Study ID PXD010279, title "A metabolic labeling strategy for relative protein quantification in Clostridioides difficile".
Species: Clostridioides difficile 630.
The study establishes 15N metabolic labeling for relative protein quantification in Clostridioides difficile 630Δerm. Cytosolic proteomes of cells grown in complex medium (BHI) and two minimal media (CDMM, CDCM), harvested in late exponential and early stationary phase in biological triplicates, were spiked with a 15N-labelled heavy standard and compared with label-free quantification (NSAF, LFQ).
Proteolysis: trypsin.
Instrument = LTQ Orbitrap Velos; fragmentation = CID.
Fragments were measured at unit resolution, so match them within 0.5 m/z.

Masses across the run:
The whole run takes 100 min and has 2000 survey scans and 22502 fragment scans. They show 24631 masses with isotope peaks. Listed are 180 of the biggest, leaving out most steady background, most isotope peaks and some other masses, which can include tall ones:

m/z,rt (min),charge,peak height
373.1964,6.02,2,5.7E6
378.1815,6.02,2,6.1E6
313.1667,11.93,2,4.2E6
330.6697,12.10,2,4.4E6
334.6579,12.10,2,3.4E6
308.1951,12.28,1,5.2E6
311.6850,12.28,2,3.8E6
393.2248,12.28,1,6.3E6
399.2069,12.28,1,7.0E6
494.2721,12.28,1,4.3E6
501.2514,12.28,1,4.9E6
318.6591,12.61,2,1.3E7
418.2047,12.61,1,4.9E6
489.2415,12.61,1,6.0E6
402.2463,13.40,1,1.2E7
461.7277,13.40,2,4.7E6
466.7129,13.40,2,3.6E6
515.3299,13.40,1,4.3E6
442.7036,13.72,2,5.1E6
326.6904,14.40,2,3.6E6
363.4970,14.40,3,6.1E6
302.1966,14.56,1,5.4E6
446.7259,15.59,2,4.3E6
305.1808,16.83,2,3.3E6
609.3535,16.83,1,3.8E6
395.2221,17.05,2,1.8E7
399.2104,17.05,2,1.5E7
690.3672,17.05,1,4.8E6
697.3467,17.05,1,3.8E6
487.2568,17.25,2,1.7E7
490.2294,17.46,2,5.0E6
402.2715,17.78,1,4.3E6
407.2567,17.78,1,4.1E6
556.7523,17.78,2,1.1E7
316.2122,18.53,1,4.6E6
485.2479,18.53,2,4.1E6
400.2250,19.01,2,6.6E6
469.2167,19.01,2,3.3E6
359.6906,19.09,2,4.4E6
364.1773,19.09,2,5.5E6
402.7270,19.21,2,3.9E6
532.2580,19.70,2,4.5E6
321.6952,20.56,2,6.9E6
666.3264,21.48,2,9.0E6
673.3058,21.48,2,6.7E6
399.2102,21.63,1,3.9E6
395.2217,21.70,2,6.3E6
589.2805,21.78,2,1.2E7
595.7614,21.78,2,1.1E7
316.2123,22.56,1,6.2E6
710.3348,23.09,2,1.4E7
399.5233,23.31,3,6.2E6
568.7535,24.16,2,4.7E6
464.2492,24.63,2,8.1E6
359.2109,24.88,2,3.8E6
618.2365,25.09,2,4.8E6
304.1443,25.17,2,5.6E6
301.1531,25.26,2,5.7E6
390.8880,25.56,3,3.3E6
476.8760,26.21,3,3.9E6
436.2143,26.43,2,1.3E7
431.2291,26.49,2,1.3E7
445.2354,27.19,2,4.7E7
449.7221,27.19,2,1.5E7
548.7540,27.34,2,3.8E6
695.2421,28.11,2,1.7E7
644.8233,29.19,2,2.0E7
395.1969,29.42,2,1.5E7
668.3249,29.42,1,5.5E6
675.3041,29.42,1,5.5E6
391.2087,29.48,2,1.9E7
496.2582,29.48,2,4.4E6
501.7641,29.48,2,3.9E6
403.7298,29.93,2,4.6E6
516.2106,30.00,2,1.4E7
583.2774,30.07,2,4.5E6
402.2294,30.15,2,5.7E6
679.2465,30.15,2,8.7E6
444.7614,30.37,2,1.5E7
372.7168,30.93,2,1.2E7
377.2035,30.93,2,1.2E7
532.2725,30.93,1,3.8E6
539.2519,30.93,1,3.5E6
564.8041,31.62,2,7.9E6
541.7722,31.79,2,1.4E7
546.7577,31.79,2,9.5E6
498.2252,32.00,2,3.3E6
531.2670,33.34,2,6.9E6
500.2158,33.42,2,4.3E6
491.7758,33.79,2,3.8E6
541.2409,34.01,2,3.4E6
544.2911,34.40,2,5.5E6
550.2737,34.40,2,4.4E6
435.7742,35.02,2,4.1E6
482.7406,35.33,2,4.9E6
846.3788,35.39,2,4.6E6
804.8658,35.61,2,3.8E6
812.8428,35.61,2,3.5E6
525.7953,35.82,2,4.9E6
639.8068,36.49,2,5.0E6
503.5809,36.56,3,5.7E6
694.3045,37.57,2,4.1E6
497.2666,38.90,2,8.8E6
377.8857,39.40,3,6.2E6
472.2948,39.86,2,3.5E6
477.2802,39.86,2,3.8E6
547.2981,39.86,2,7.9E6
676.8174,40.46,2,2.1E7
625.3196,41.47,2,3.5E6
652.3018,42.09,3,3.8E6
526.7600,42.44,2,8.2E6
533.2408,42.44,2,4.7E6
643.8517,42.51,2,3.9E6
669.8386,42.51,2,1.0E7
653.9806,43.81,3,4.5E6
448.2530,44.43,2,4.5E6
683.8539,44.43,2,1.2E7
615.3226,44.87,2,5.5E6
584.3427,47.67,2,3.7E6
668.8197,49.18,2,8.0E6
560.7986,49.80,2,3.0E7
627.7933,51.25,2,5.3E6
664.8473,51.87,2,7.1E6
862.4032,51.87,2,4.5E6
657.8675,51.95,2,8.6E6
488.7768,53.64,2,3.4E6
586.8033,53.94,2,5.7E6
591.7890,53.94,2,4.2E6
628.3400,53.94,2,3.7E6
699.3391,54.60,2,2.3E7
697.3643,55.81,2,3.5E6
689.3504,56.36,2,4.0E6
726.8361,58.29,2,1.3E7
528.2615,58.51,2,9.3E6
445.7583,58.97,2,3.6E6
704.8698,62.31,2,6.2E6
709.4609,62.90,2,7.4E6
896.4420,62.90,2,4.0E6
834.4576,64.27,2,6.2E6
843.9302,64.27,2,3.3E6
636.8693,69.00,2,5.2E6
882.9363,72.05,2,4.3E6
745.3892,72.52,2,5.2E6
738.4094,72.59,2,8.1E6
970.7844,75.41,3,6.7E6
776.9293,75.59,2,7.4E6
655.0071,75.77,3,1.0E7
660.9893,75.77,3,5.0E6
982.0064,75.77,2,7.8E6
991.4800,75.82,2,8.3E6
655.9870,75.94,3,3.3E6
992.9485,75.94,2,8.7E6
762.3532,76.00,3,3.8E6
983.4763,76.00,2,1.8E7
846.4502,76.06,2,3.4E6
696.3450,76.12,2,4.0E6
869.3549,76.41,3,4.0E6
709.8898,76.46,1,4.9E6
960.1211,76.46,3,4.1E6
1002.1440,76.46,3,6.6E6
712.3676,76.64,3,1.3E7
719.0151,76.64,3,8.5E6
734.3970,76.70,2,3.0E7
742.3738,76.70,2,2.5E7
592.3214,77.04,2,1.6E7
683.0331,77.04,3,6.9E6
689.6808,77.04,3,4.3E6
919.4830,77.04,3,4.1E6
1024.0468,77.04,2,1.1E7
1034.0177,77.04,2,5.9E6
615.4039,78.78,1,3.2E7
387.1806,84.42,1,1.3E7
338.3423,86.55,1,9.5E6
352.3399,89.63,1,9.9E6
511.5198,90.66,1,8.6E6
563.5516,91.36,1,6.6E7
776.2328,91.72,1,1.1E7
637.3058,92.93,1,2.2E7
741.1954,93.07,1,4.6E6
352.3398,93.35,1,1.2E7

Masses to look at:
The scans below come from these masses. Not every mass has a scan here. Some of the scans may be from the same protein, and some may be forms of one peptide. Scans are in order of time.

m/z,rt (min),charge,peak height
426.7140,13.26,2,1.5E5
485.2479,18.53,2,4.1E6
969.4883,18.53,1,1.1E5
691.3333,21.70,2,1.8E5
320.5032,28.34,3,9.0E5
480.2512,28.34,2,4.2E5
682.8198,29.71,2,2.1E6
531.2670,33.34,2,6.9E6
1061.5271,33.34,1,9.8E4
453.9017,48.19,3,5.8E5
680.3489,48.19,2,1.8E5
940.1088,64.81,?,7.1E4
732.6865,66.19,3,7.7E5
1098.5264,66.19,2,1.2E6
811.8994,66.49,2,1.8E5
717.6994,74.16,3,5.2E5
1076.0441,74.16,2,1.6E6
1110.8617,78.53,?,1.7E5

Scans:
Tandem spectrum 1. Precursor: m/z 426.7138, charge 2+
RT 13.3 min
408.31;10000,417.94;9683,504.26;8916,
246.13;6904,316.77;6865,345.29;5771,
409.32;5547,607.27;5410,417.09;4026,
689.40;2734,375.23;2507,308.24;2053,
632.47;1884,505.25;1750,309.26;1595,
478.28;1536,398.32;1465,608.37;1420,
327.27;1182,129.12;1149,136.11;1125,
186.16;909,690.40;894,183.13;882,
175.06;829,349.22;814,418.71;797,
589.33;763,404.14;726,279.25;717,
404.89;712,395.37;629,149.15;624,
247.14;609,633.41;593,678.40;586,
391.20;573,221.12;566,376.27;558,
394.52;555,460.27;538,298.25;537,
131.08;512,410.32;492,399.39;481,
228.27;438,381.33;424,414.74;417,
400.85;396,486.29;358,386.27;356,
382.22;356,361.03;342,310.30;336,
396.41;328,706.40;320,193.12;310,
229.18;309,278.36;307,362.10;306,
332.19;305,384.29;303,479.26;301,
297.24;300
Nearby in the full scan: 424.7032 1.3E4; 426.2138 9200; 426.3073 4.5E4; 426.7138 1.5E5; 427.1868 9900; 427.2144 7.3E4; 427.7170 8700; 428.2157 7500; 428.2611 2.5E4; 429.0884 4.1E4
Peak assignments: 417.94: precursor-H2O^2; 504.26: y4; 246.13: y2; 316.77: y5^2; 345.29: y6^2; 607.27: b5; 689.40: y6; 375.23: y3; 632.47: y5; 505.25: y4+i; 478.28: b4; 608.37: b5+i; 690.40: y6+i; 175.06: y1; 349.22: b3; 589.33: b5-H2O; 633.41: y5+i; 678.40: b6; 221.12: b2; 376.27: y3+i; 460.27: b4-H2O; 486.29: y4-H2O; 193.12: a2; 332.19: b3-NH3; 479.26: b4+i
Leading candidate: YGKEEAR - firm, 99%

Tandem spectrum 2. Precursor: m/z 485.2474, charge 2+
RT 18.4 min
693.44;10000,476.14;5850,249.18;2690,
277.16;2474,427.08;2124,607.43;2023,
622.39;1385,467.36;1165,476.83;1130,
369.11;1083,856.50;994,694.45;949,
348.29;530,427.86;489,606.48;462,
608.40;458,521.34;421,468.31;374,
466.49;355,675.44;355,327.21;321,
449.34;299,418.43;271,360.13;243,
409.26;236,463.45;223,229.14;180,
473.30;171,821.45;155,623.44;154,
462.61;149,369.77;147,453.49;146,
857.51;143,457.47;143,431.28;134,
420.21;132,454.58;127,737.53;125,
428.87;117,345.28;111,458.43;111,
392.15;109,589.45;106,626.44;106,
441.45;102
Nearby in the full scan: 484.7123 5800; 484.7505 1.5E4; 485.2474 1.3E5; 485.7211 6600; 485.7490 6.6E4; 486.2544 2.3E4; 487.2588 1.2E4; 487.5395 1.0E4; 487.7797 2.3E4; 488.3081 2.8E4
Peak assignments: 693.44: y7; 476.14: precursor-H2O^2; 249.18: a2; 277.16: b2; 622.39: y6; 856.50: y8; 694.45: y7+i; 348.29: b3; 521.34: y5; 675.44: y7-H2O; 449.34: b4; 623.44: y6+i; 857.51: y8+i
Leading candidate: IYATTDASK - firm, 99%

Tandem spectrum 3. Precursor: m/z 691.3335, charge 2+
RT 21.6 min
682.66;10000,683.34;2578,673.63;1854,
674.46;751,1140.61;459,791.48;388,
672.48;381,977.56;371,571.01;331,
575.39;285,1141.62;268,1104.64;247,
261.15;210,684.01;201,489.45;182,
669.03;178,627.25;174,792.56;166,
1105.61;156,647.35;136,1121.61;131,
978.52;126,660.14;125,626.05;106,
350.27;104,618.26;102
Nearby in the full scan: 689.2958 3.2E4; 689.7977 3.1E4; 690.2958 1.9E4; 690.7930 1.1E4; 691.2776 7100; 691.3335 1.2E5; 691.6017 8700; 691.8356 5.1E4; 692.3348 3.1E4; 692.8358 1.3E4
Peak assignments: 682.66: precursor-H2O^2; 1140.61: y10; 791.48: y7; 977.56: y9; 571.01: y10^2; 575.39: y5; 1141.62: y10+i; 1104.64: b10-NH3; 261.15: y2; 792.56: y7+i; 1105.61: b10-NH3+i; 1121.61: b10; 978.52: y9+i
Leading candidate: QLYGESEGKENK - firm, 99%

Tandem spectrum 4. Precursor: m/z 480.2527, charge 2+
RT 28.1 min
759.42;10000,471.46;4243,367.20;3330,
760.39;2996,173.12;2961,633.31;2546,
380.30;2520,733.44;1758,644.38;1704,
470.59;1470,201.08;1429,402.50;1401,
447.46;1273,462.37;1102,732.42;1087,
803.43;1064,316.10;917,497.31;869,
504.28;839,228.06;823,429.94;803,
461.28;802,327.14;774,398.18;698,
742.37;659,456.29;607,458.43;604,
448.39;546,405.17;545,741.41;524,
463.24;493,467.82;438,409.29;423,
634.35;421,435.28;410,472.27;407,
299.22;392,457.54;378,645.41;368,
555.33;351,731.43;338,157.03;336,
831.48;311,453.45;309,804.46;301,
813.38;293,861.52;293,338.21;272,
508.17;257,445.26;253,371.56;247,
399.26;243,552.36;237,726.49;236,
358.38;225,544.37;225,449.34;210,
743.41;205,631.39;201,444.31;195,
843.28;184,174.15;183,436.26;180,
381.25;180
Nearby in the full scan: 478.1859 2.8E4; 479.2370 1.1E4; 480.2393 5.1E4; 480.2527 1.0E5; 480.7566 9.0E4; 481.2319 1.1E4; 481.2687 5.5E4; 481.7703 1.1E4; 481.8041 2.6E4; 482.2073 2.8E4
Peak assignments: 759.42: y6; 471.46: precursor-H2O^2; 760.39: y6+i; 173.12: a2; 380.30: y6^2; 644.38: y5; 201.08: b2; 316.10: b3; 497.31: y4; 429.94: y7^2; 398.18: y3; 742.37: y6-NH3; 741.41: y6-H2O; 463.24: b4; 645.41: y5+i; 813.38: b7; 445.26: b4-H2O; 399.26: y3+i; 544.37: b5-H2O; 743.41: y6-NH3+i
Leading candidate: TVDFVNHK - firm, 99%

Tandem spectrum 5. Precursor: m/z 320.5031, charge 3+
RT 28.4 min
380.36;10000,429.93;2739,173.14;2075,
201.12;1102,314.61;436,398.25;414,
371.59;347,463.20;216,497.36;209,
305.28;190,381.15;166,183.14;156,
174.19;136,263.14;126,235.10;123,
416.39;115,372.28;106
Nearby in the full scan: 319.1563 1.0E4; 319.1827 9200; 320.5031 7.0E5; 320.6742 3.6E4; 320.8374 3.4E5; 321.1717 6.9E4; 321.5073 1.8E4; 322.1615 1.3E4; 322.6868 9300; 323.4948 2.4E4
The same neutral mass as scan 4, in a different charge state and at about the same time. Recurring here: scan 4's b2, b4, y3, y4, y6^2 and y7^2.
Peak assignments: 380.36: y6^2; 429.93: y7^2; 173.14: a2; 201.12: b2; 314.61: precursor-H2O^3; 398.25: y3; 463.20: b4; 497.36: y4
Leading candidate: TVDFVNHK - firm, 99%

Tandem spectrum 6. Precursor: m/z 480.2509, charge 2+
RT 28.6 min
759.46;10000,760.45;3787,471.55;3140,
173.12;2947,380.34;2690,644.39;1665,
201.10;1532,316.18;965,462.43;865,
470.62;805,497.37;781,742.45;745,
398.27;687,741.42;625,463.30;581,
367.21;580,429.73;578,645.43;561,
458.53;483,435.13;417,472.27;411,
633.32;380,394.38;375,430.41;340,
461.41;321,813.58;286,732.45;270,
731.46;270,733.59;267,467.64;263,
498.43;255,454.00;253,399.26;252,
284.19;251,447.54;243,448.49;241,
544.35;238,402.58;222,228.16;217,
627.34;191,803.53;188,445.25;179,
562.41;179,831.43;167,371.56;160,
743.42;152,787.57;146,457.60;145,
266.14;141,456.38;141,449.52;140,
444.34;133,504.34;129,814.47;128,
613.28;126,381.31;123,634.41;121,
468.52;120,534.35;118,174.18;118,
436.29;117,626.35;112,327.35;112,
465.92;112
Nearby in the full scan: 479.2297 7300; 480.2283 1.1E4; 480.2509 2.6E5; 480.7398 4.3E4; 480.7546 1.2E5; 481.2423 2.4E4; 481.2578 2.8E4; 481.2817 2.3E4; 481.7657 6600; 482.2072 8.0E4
Same neutral mass as scan 5, in a different charge state and at about the same time. Recurring here: that scan's b2, b4, y3, y4 and y7^2.
Peak assignments: 759.46: y6; 760.45: y6+i; 471.55: precursor-H2O^2; 173.12: a2; 380.34: y6^2 or y3-H2O; 644.39: y5; 201.10: b2; 316.18: b3; 497.37: y4; 742.45: y6-NH3; 398.27: y3; 741.42: y6-H2O; 463.30: b4; 429.73: y7^2; 645.43: y5+i; 813.58: b7; 498.43: y4+i; 399.26: y3+i; 284.19: y2; 544.35: b5-H2O; 743.42: y6-NH3+i; 814.47: b7+i
Leading candidate: TVDFVNHK - firm, 99%

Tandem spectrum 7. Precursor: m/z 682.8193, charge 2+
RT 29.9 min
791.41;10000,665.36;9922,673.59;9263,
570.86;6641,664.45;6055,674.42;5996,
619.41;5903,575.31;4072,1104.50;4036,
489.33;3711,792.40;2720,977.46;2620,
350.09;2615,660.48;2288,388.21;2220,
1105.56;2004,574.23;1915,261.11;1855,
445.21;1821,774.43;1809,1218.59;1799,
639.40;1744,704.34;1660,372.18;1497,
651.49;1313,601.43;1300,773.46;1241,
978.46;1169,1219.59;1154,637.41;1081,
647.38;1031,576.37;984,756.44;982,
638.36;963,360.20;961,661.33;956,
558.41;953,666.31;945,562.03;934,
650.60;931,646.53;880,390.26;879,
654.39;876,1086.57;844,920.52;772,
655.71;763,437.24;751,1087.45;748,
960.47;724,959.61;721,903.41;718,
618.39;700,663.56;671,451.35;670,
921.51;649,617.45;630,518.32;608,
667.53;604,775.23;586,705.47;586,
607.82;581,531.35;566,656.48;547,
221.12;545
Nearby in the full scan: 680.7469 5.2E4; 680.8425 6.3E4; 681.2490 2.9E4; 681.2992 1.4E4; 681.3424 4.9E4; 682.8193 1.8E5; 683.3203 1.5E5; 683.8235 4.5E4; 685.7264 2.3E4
Compared with scan 3, the neutral mass is about 17.03 Da lighter. The peaks in common include scan 3's y2, y5, y7, y9 and y10^2. Shifted by that mass: that scan's b10 to 1104.50.
Peak assignments: 791.41: y7; 673.59: precursor-H2O^2; 570.86: y10^2; 575.31: y5; 1104.50: b10; 489.33: y9^2; 792.40: y7+i; 977.46: y9; 388.21: b3; 1105.56: b10+i; 574.23: b5; 261.11: y2; 445.21: b4; 774.43: y7-NH3; 1218.59: b11; 704.34: y6; 372.18: y3-H2O; 978.46: y9+i; 1219.59: b11+i; 576.37: y5+i; 360.20: a3; 661.33: b6; 390.26: y3; 1086.57: b10-H2O; 920.52: y8; 960.47: y9-NH3; 903.41: y8-NH3; 618.39: y11-H2O^2; 518.32: y4; 775.23: y7-NH3+i; 705.47: y6+i
Leading candidate: [Gln->pyro-Glu]-QLYGESEGKENK - firm, 99%

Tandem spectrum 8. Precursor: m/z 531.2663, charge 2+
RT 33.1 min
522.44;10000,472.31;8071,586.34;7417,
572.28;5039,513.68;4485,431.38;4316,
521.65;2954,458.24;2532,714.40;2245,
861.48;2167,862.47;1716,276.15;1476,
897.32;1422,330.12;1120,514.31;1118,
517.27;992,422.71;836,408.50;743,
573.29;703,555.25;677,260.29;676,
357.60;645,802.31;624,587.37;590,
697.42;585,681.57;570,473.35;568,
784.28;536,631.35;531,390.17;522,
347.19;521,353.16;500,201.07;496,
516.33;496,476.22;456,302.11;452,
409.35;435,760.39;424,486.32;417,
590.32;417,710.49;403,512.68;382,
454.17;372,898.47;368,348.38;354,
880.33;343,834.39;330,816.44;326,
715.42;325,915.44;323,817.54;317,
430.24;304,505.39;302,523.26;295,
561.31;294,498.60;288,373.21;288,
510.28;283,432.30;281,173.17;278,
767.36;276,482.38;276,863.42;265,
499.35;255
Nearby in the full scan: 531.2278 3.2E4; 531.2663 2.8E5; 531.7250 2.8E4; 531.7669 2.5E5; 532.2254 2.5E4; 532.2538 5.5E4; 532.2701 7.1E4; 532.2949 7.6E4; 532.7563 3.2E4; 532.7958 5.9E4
Peak assignments: 522.44: precursor-H2O^2; 472.31: y4; 586.34: y5; 572.28: b5-H2O; 431.38: y7^2; 458.24: b4-H2O; 714.40: y6; 861.48: y7; 897.32: b8-H2O; 330.12: b3-H2O; 422.71: y7-H2O^2 or y7-NH3^2; 260.29: y2; 802.31: b7; 587.37: y5+i; 697.42: y6-NH3; 473.35: y4+i; 784.28: b7-H2O; 201.07: b2; 476.22: b4; 590.32: b5; 715.42: y6+i; 173.17: a2
Leading candidate: EAFQNPDLK - firm, 99%

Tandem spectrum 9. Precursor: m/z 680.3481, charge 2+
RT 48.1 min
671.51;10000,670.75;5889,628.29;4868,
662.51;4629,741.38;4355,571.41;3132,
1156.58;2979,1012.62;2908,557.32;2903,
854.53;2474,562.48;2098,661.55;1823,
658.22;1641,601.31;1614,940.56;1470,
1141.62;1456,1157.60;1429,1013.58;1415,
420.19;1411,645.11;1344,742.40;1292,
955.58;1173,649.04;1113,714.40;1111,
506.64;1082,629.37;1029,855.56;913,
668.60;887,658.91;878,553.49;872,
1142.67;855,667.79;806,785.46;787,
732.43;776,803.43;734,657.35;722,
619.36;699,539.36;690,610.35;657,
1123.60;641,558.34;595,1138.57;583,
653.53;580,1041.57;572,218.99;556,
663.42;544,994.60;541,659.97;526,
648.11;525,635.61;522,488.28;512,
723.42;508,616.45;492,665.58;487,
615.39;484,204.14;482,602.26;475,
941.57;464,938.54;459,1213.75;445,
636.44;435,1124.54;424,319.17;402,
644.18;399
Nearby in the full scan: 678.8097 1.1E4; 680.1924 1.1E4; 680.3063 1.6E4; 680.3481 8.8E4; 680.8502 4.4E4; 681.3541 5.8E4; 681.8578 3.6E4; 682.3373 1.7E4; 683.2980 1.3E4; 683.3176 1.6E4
Peak assignments: 671.51: precursor-H2O^2; 628.29: y6; 741.38: y7; 571.41: y11^2; 1156.58: b11; 1012.62: y10; 557.32: y5; 854.53: y8; 562.48: y11-H2O^2; 601.31: b6-H2O; 940.56: b9; 1141.62: y11; 1157.60: b11+i; 1013.58: y10+i; 420.19: y4; 645.11: y12^2; 742.40: y7+i; 955.58: y9; 714.40: b7-H2O; 629.37: y6+i; 855.56: y8+i; 1142.67: y11+i; 785.46: b8-H2O; 732.43: b7; 803.43: b8; 619.36: b6; 539.36: y5-H2O; 610.35: y6-H2O; 1123.60: y11-H2O; 558.34: y5+i; 1138.57: b11-H2O; 1041.57: b10; 994.60: y10-H2O; 488.28: b5-H2O; 723.42: y7-H2O; 204.14: y2; 602.26: b6-H2O+i; 941.57: b9+i; 938.54: y9-NH3; 1213.75: b12; 319.17: y3
Leading candidate: AFEGTLLAHTDGK - firm, 99%

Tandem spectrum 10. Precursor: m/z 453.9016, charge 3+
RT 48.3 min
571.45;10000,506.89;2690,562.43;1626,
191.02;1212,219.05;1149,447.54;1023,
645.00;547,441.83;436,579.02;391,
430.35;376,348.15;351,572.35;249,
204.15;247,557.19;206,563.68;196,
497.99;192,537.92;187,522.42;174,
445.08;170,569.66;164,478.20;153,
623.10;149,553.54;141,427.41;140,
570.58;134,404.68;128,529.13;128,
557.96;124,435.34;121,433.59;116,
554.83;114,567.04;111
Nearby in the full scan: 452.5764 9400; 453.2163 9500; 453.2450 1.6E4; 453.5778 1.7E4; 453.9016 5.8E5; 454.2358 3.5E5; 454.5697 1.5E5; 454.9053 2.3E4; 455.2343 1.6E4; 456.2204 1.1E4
Same neutral mass as scan 9, in a different charge state and at about the same time. The peaks in common include scan 9's y2, y5, y11^2 and y12^2.
Peak assignments: 571.45: y11^2; 506.89: y10^2; 562.43: y11-H2O^2; 191.02: a2; 219.05: b2; 645.00: y12^2; 579.02: b11^2; 430.35: y12^3; 348.15: b3; 204.15: y2; 557.19: y5
Leading candidate: AFEGTLLAHTDGK - firm, 99%

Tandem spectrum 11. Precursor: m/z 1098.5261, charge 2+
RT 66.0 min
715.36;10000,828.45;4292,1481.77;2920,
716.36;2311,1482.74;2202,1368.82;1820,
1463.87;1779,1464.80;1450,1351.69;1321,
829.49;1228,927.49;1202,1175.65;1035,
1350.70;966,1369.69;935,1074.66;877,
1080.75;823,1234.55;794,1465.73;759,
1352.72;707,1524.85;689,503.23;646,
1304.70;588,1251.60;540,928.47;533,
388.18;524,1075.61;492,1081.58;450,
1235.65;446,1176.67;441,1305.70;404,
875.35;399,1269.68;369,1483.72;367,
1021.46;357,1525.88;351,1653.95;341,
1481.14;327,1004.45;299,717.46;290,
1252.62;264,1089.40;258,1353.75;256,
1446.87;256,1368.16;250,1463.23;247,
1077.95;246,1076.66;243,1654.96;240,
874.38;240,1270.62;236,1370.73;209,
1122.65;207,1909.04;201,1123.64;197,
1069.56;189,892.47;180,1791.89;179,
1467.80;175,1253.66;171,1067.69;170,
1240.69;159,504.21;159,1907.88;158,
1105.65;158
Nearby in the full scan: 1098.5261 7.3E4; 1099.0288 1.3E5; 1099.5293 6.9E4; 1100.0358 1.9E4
Peak assignments: 715.36: y7; 828.45: y8; 1481.77: b13; 716.36: y7+i; 1482.74: b13+i; 1368.82: b12; 1463.87: b13-H2O; 1464.80: b13-H2O+i; 1351.69: b12-NH3; 829.49: y8+i; 927.49: y9; 1175.65: y11; 1350.70: b12-H2O; 1369.69: b12+i; 1074.66: y10; 1352.72: b12-NH3+i; 1524.85: y14; 503.23: y5; 1304.70: y12; 1251.60: b11-H2O; 928.47: y9+i; 388.18: y4; 1075.61: y10+i; 1176.67: y11+i; 1305.70: y12+i; 875.35: b8-NH3; 1269.68: b11; 1021.46: b9; 1525.88: y14+i; 1653.95: y15; 1004.45: b9-NH3; 1654.96: y15+i; 874.38: b8-H2O; 1270.62: b11+i; 1122.65: b10; 1909.04: b17+i; 892.47: b8; 1791.89: b16-NH3; 504.21: y5+i; 1907.88: b17
Leading candidate: QLATEEGYETFVIPDDVGGR - firm, 99%

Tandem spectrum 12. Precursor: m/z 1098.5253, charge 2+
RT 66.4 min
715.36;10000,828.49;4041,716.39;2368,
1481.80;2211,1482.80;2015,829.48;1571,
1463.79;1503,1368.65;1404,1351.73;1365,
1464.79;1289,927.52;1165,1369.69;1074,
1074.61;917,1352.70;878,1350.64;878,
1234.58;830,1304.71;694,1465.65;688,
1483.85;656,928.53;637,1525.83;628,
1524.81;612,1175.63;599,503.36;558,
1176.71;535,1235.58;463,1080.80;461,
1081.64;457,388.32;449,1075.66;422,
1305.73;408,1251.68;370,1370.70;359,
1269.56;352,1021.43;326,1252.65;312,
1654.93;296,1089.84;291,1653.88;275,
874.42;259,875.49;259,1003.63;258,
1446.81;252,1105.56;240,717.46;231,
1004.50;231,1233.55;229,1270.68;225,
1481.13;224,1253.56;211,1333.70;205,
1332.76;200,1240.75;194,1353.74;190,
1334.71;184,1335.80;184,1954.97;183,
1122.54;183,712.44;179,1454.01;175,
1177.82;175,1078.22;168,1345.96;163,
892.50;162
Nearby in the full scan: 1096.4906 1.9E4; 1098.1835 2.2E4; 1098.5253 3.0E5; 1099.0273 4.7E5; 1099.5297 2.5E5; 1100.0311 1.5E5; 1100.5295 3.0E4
Same precursor as scan 11 and at about the same time. Recurring here: scan 11's y7, y8, y9, y10, y11, y12, y14 and y15.
Peak assignments: 715.36: y7; 828.49: y8; 716.39: y7+i; 1481.80: b13; 1482.80: b13+i; 829.48: y8+i; 1463.79: b13-H2O; 1368.65: b12; 1351.73: b12-NH3; 1464.79: b13-H2O+i; 927.52: y9; 1369.69: b12+i; 1074.61: y10; 1352.70: b12-NH3+i; 1350.64: b12-H2O; 1304.71: y12; 928.53: y9+i; 1525.83: y14+i; 1524.81: y14; 1175.63: y11; 503.36: y5; 1176.71: y11+i; 388.32: y4; 1075.66: y10+i; 1305.73: y12+i; 1251.68: b11-H2O; 1269.56: b11; 1021.43: b9; 1654.93: y15+i; 1653.88: y15; 874.42: b8-H2O; 875.49: b8-NH3; 1003.63: b9-H2O; 1105.56: b10-NH3; 1270.68: b11+i; 1954.97: y18; 1122.54: b10; 712.44: b7-NH3; 892.50: b8
Leading candidate: QLATEEGYETFVIPDDVGGR - firm, 99%

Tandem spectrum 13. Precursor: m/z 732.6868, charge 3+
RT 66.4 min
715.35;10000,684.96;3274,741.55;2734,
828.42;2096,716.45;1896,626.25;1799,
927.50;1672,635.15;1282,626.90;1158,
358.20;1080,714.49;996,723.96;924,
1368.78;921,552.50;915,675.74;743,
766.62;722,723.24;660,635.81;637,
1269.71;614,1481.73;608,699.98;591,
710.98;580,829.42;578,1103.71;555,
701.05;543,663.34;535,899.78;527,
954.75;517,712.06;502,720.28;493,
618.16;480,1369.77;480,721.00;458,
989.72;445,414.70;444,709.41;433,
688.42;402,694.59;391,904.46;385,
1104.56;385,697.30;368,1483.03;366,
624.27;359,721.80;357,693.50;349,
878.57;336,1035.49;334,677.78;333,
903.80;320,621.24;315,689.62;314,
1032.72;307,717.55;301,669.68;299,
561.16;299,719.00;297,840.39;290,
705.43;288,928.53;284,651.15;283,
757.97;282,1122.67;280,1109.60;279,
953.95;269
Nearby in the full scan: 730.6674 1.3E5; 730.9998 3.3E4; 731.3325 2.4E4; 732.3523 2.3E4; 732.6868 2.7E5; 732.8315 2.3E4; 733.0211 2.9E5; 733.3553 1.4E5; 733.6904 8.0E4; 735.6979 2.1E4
Same neutral mass as scan 11, at another charge and at about the same time. The peaks in common include that scan's b11, b12, b13, y7, y8 and y9.
Peak assignments: 715.35: y7; 684.96: b12^2; 741.55: b13^2; 828.42: y8; 716.45: y7+i; 626.25: b11-H2O^2; 927.50: y9; 635.15: b11^2; 358.20: y7^2; 1368.78: b12; 1269.71: b11; 1481.73: b13; 829.42: y8+i; 1369.77: b12+i; 414.70: y8^2; 697.30: y7-H2O; 928.53: y9+i
Leading candidate: QLATEEGYETFVIPDDVGGR - good, 90%

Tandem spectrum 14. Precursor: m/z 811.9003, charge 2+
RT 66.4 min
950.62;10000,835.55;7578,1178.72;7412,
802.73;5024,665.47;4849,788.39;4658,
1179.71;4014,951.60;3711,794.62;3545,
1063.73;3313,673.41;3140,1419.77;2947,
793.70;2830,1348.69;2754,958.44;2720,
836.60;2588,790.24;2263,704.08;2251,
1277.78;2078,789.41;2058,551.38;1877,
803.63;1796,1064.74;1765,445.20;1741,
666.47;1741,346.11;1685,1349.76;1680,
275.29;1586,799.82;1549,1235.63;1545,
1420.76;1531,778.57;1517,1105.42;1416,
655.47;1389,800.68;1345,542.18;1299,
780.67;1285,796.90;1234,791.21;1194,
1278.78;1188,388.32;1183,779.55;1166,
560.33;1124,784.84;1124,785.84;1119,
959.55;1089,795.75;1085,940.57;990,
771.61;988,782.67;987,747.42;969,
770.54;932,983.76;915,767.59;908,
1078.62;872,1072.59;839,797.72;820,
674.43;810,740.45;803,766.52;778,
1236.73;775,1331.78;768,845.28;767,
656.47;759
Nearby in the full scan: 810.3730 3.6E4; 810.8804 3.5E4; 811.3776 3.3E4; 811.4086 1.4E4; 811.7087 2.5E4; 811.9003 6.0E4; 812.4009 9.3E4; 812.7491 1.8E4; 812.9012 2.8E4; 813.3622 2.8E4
Peak assignments: 950.62: y9; 835.55: y8; 1178.72: y11; 802.73: precursor-H2O^2; 665.47: y6; 788.39: b7; 1179.71: y11+i; 951.60: y9+i; 1063.73: y10; 673.41: b6; 1419.77: b13; 1348.69: b12; 958.44: b9; 836.60: y8+i; 704.08: y13^2; 1277.78: y12; 789.41: b7+i; 551.38: y5; 1064.74: y10+i; 445.20: b4; 666.47: y6+i; 346.11: b3; 1349.76: b12+i; 275.29: y3; 1235.63: b11; 1420.76: b13+i; 778.57: y7; 655.47: b6-H2O; 1278.78: y12+i; 388.32: y4; 560.33: b5; 959.55: b9+i; 940.57: b9-H2O; 1072.59: b10; 674.43: b6+i; 1236.73: b11+i; 1331.78: b12-NH3; 845.28: b8; 656.47: b6-H2O+i
Leading candidate: SEEVDLDGLNYLAGK - firm, 99%

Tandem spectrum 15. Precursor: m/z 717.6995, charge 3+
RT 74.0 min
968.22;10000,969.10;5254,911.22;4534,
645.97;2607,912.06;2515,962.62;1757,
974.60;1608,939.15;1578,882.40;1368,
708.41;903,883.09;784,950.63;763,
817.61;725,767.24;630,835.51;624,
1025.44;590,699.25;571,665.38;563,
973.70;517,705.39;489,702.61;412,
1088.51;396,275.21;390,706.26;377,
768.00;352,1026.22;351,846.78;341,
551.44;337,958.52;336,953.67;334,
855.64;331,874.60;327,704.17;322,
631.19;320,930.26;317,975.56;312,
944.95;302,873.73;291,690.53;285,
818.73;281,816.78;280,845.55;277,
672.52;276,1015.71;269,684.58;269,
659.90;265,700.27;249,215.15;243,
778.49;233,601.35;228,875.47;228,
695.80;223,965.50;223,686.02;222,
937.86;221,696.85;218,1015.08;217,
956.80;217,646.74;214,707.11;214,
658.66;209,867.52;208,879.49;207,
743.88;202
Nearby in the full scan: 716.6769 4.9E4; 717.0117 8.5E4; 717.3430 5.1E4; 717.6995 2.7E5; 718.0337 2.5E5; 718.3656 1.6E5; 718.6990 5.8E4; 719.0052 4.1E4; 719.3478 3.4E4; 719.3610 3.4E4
Against scan 14, this peptide measures about 528.29 Da heavier. The peaks in common include that scan's y3, y5, y6, y7, y8 and y9. Moved by the same mass: that scan's b3 to 874.60 (b8 here), b5 to 1088.51 (b10 here).
Peak assignments: 962.62: y18^2; 974.60: b18^2; 939.15: b17^2; 882.40: b16^2; 950.63: y9; 835.51: y8; 665.38: y6; 1088.51: b10; 275.21: y3; 551.44: y5; 855.64: y16^2; 874.60: b8; 778.49: y7; 601.35: b11^2; 875.47: b8+i; 743.88: b14^2
Leading candidate: NITISSEEVDLDGLNYLAGK - firm, 99%

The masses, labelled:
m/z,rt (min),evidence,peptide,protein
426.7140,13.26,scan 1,YGKEEAR,pgi
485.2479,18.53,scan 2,IYATTDASK,pgi
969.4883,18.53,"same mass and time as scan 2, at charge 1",IYATTDASK,pgi
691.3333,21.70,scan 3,QLYGESEGKENK,pgi
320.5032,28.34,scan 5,TVDFVNHK,pgi
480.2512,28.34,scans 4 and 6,TVDFVNHK,pgi
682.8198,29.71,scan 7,[Gln->pyro-Glu]-QLYGESEGKENK,pgi
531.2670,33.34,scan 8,EAFQNPDLK,pgi
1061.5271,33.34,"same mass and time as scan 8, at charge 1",EAFQNPDLK,pgi
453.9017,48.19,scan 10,AFEGTLLAHTDGK,pgi
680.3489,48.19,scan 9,AFEGTLLAHTDGK,pgi
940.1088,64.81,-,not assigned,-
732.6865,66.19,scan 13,QLATEEGYETFVIPDDVGGR,pgi
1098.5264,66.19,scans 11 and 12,QLATEEGYETFVIPDDVGGR,pgi
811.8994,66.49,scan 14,SEEVDLDGLNYLAGK,pgi
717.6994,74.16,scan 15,NITISSEEVDLDGLNYLAGK,pgi
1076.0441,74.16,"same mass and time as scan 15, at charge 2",NITISSEEVDLDGLNYLAGK,pgi
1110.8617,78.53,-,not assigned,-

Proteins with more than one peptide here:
- Scans 1, 2, 3, 4, 5, 6, 7, 8, 9, 10, 11, 12, 13, 14 and 15: 9 peptides of Glucose-6-phosphate isomerase (pgi, Q180C9). These scans cover residues 166-172, 175-183, 188-207, 238-246, 286-297 and 337-377 of its 449 residues.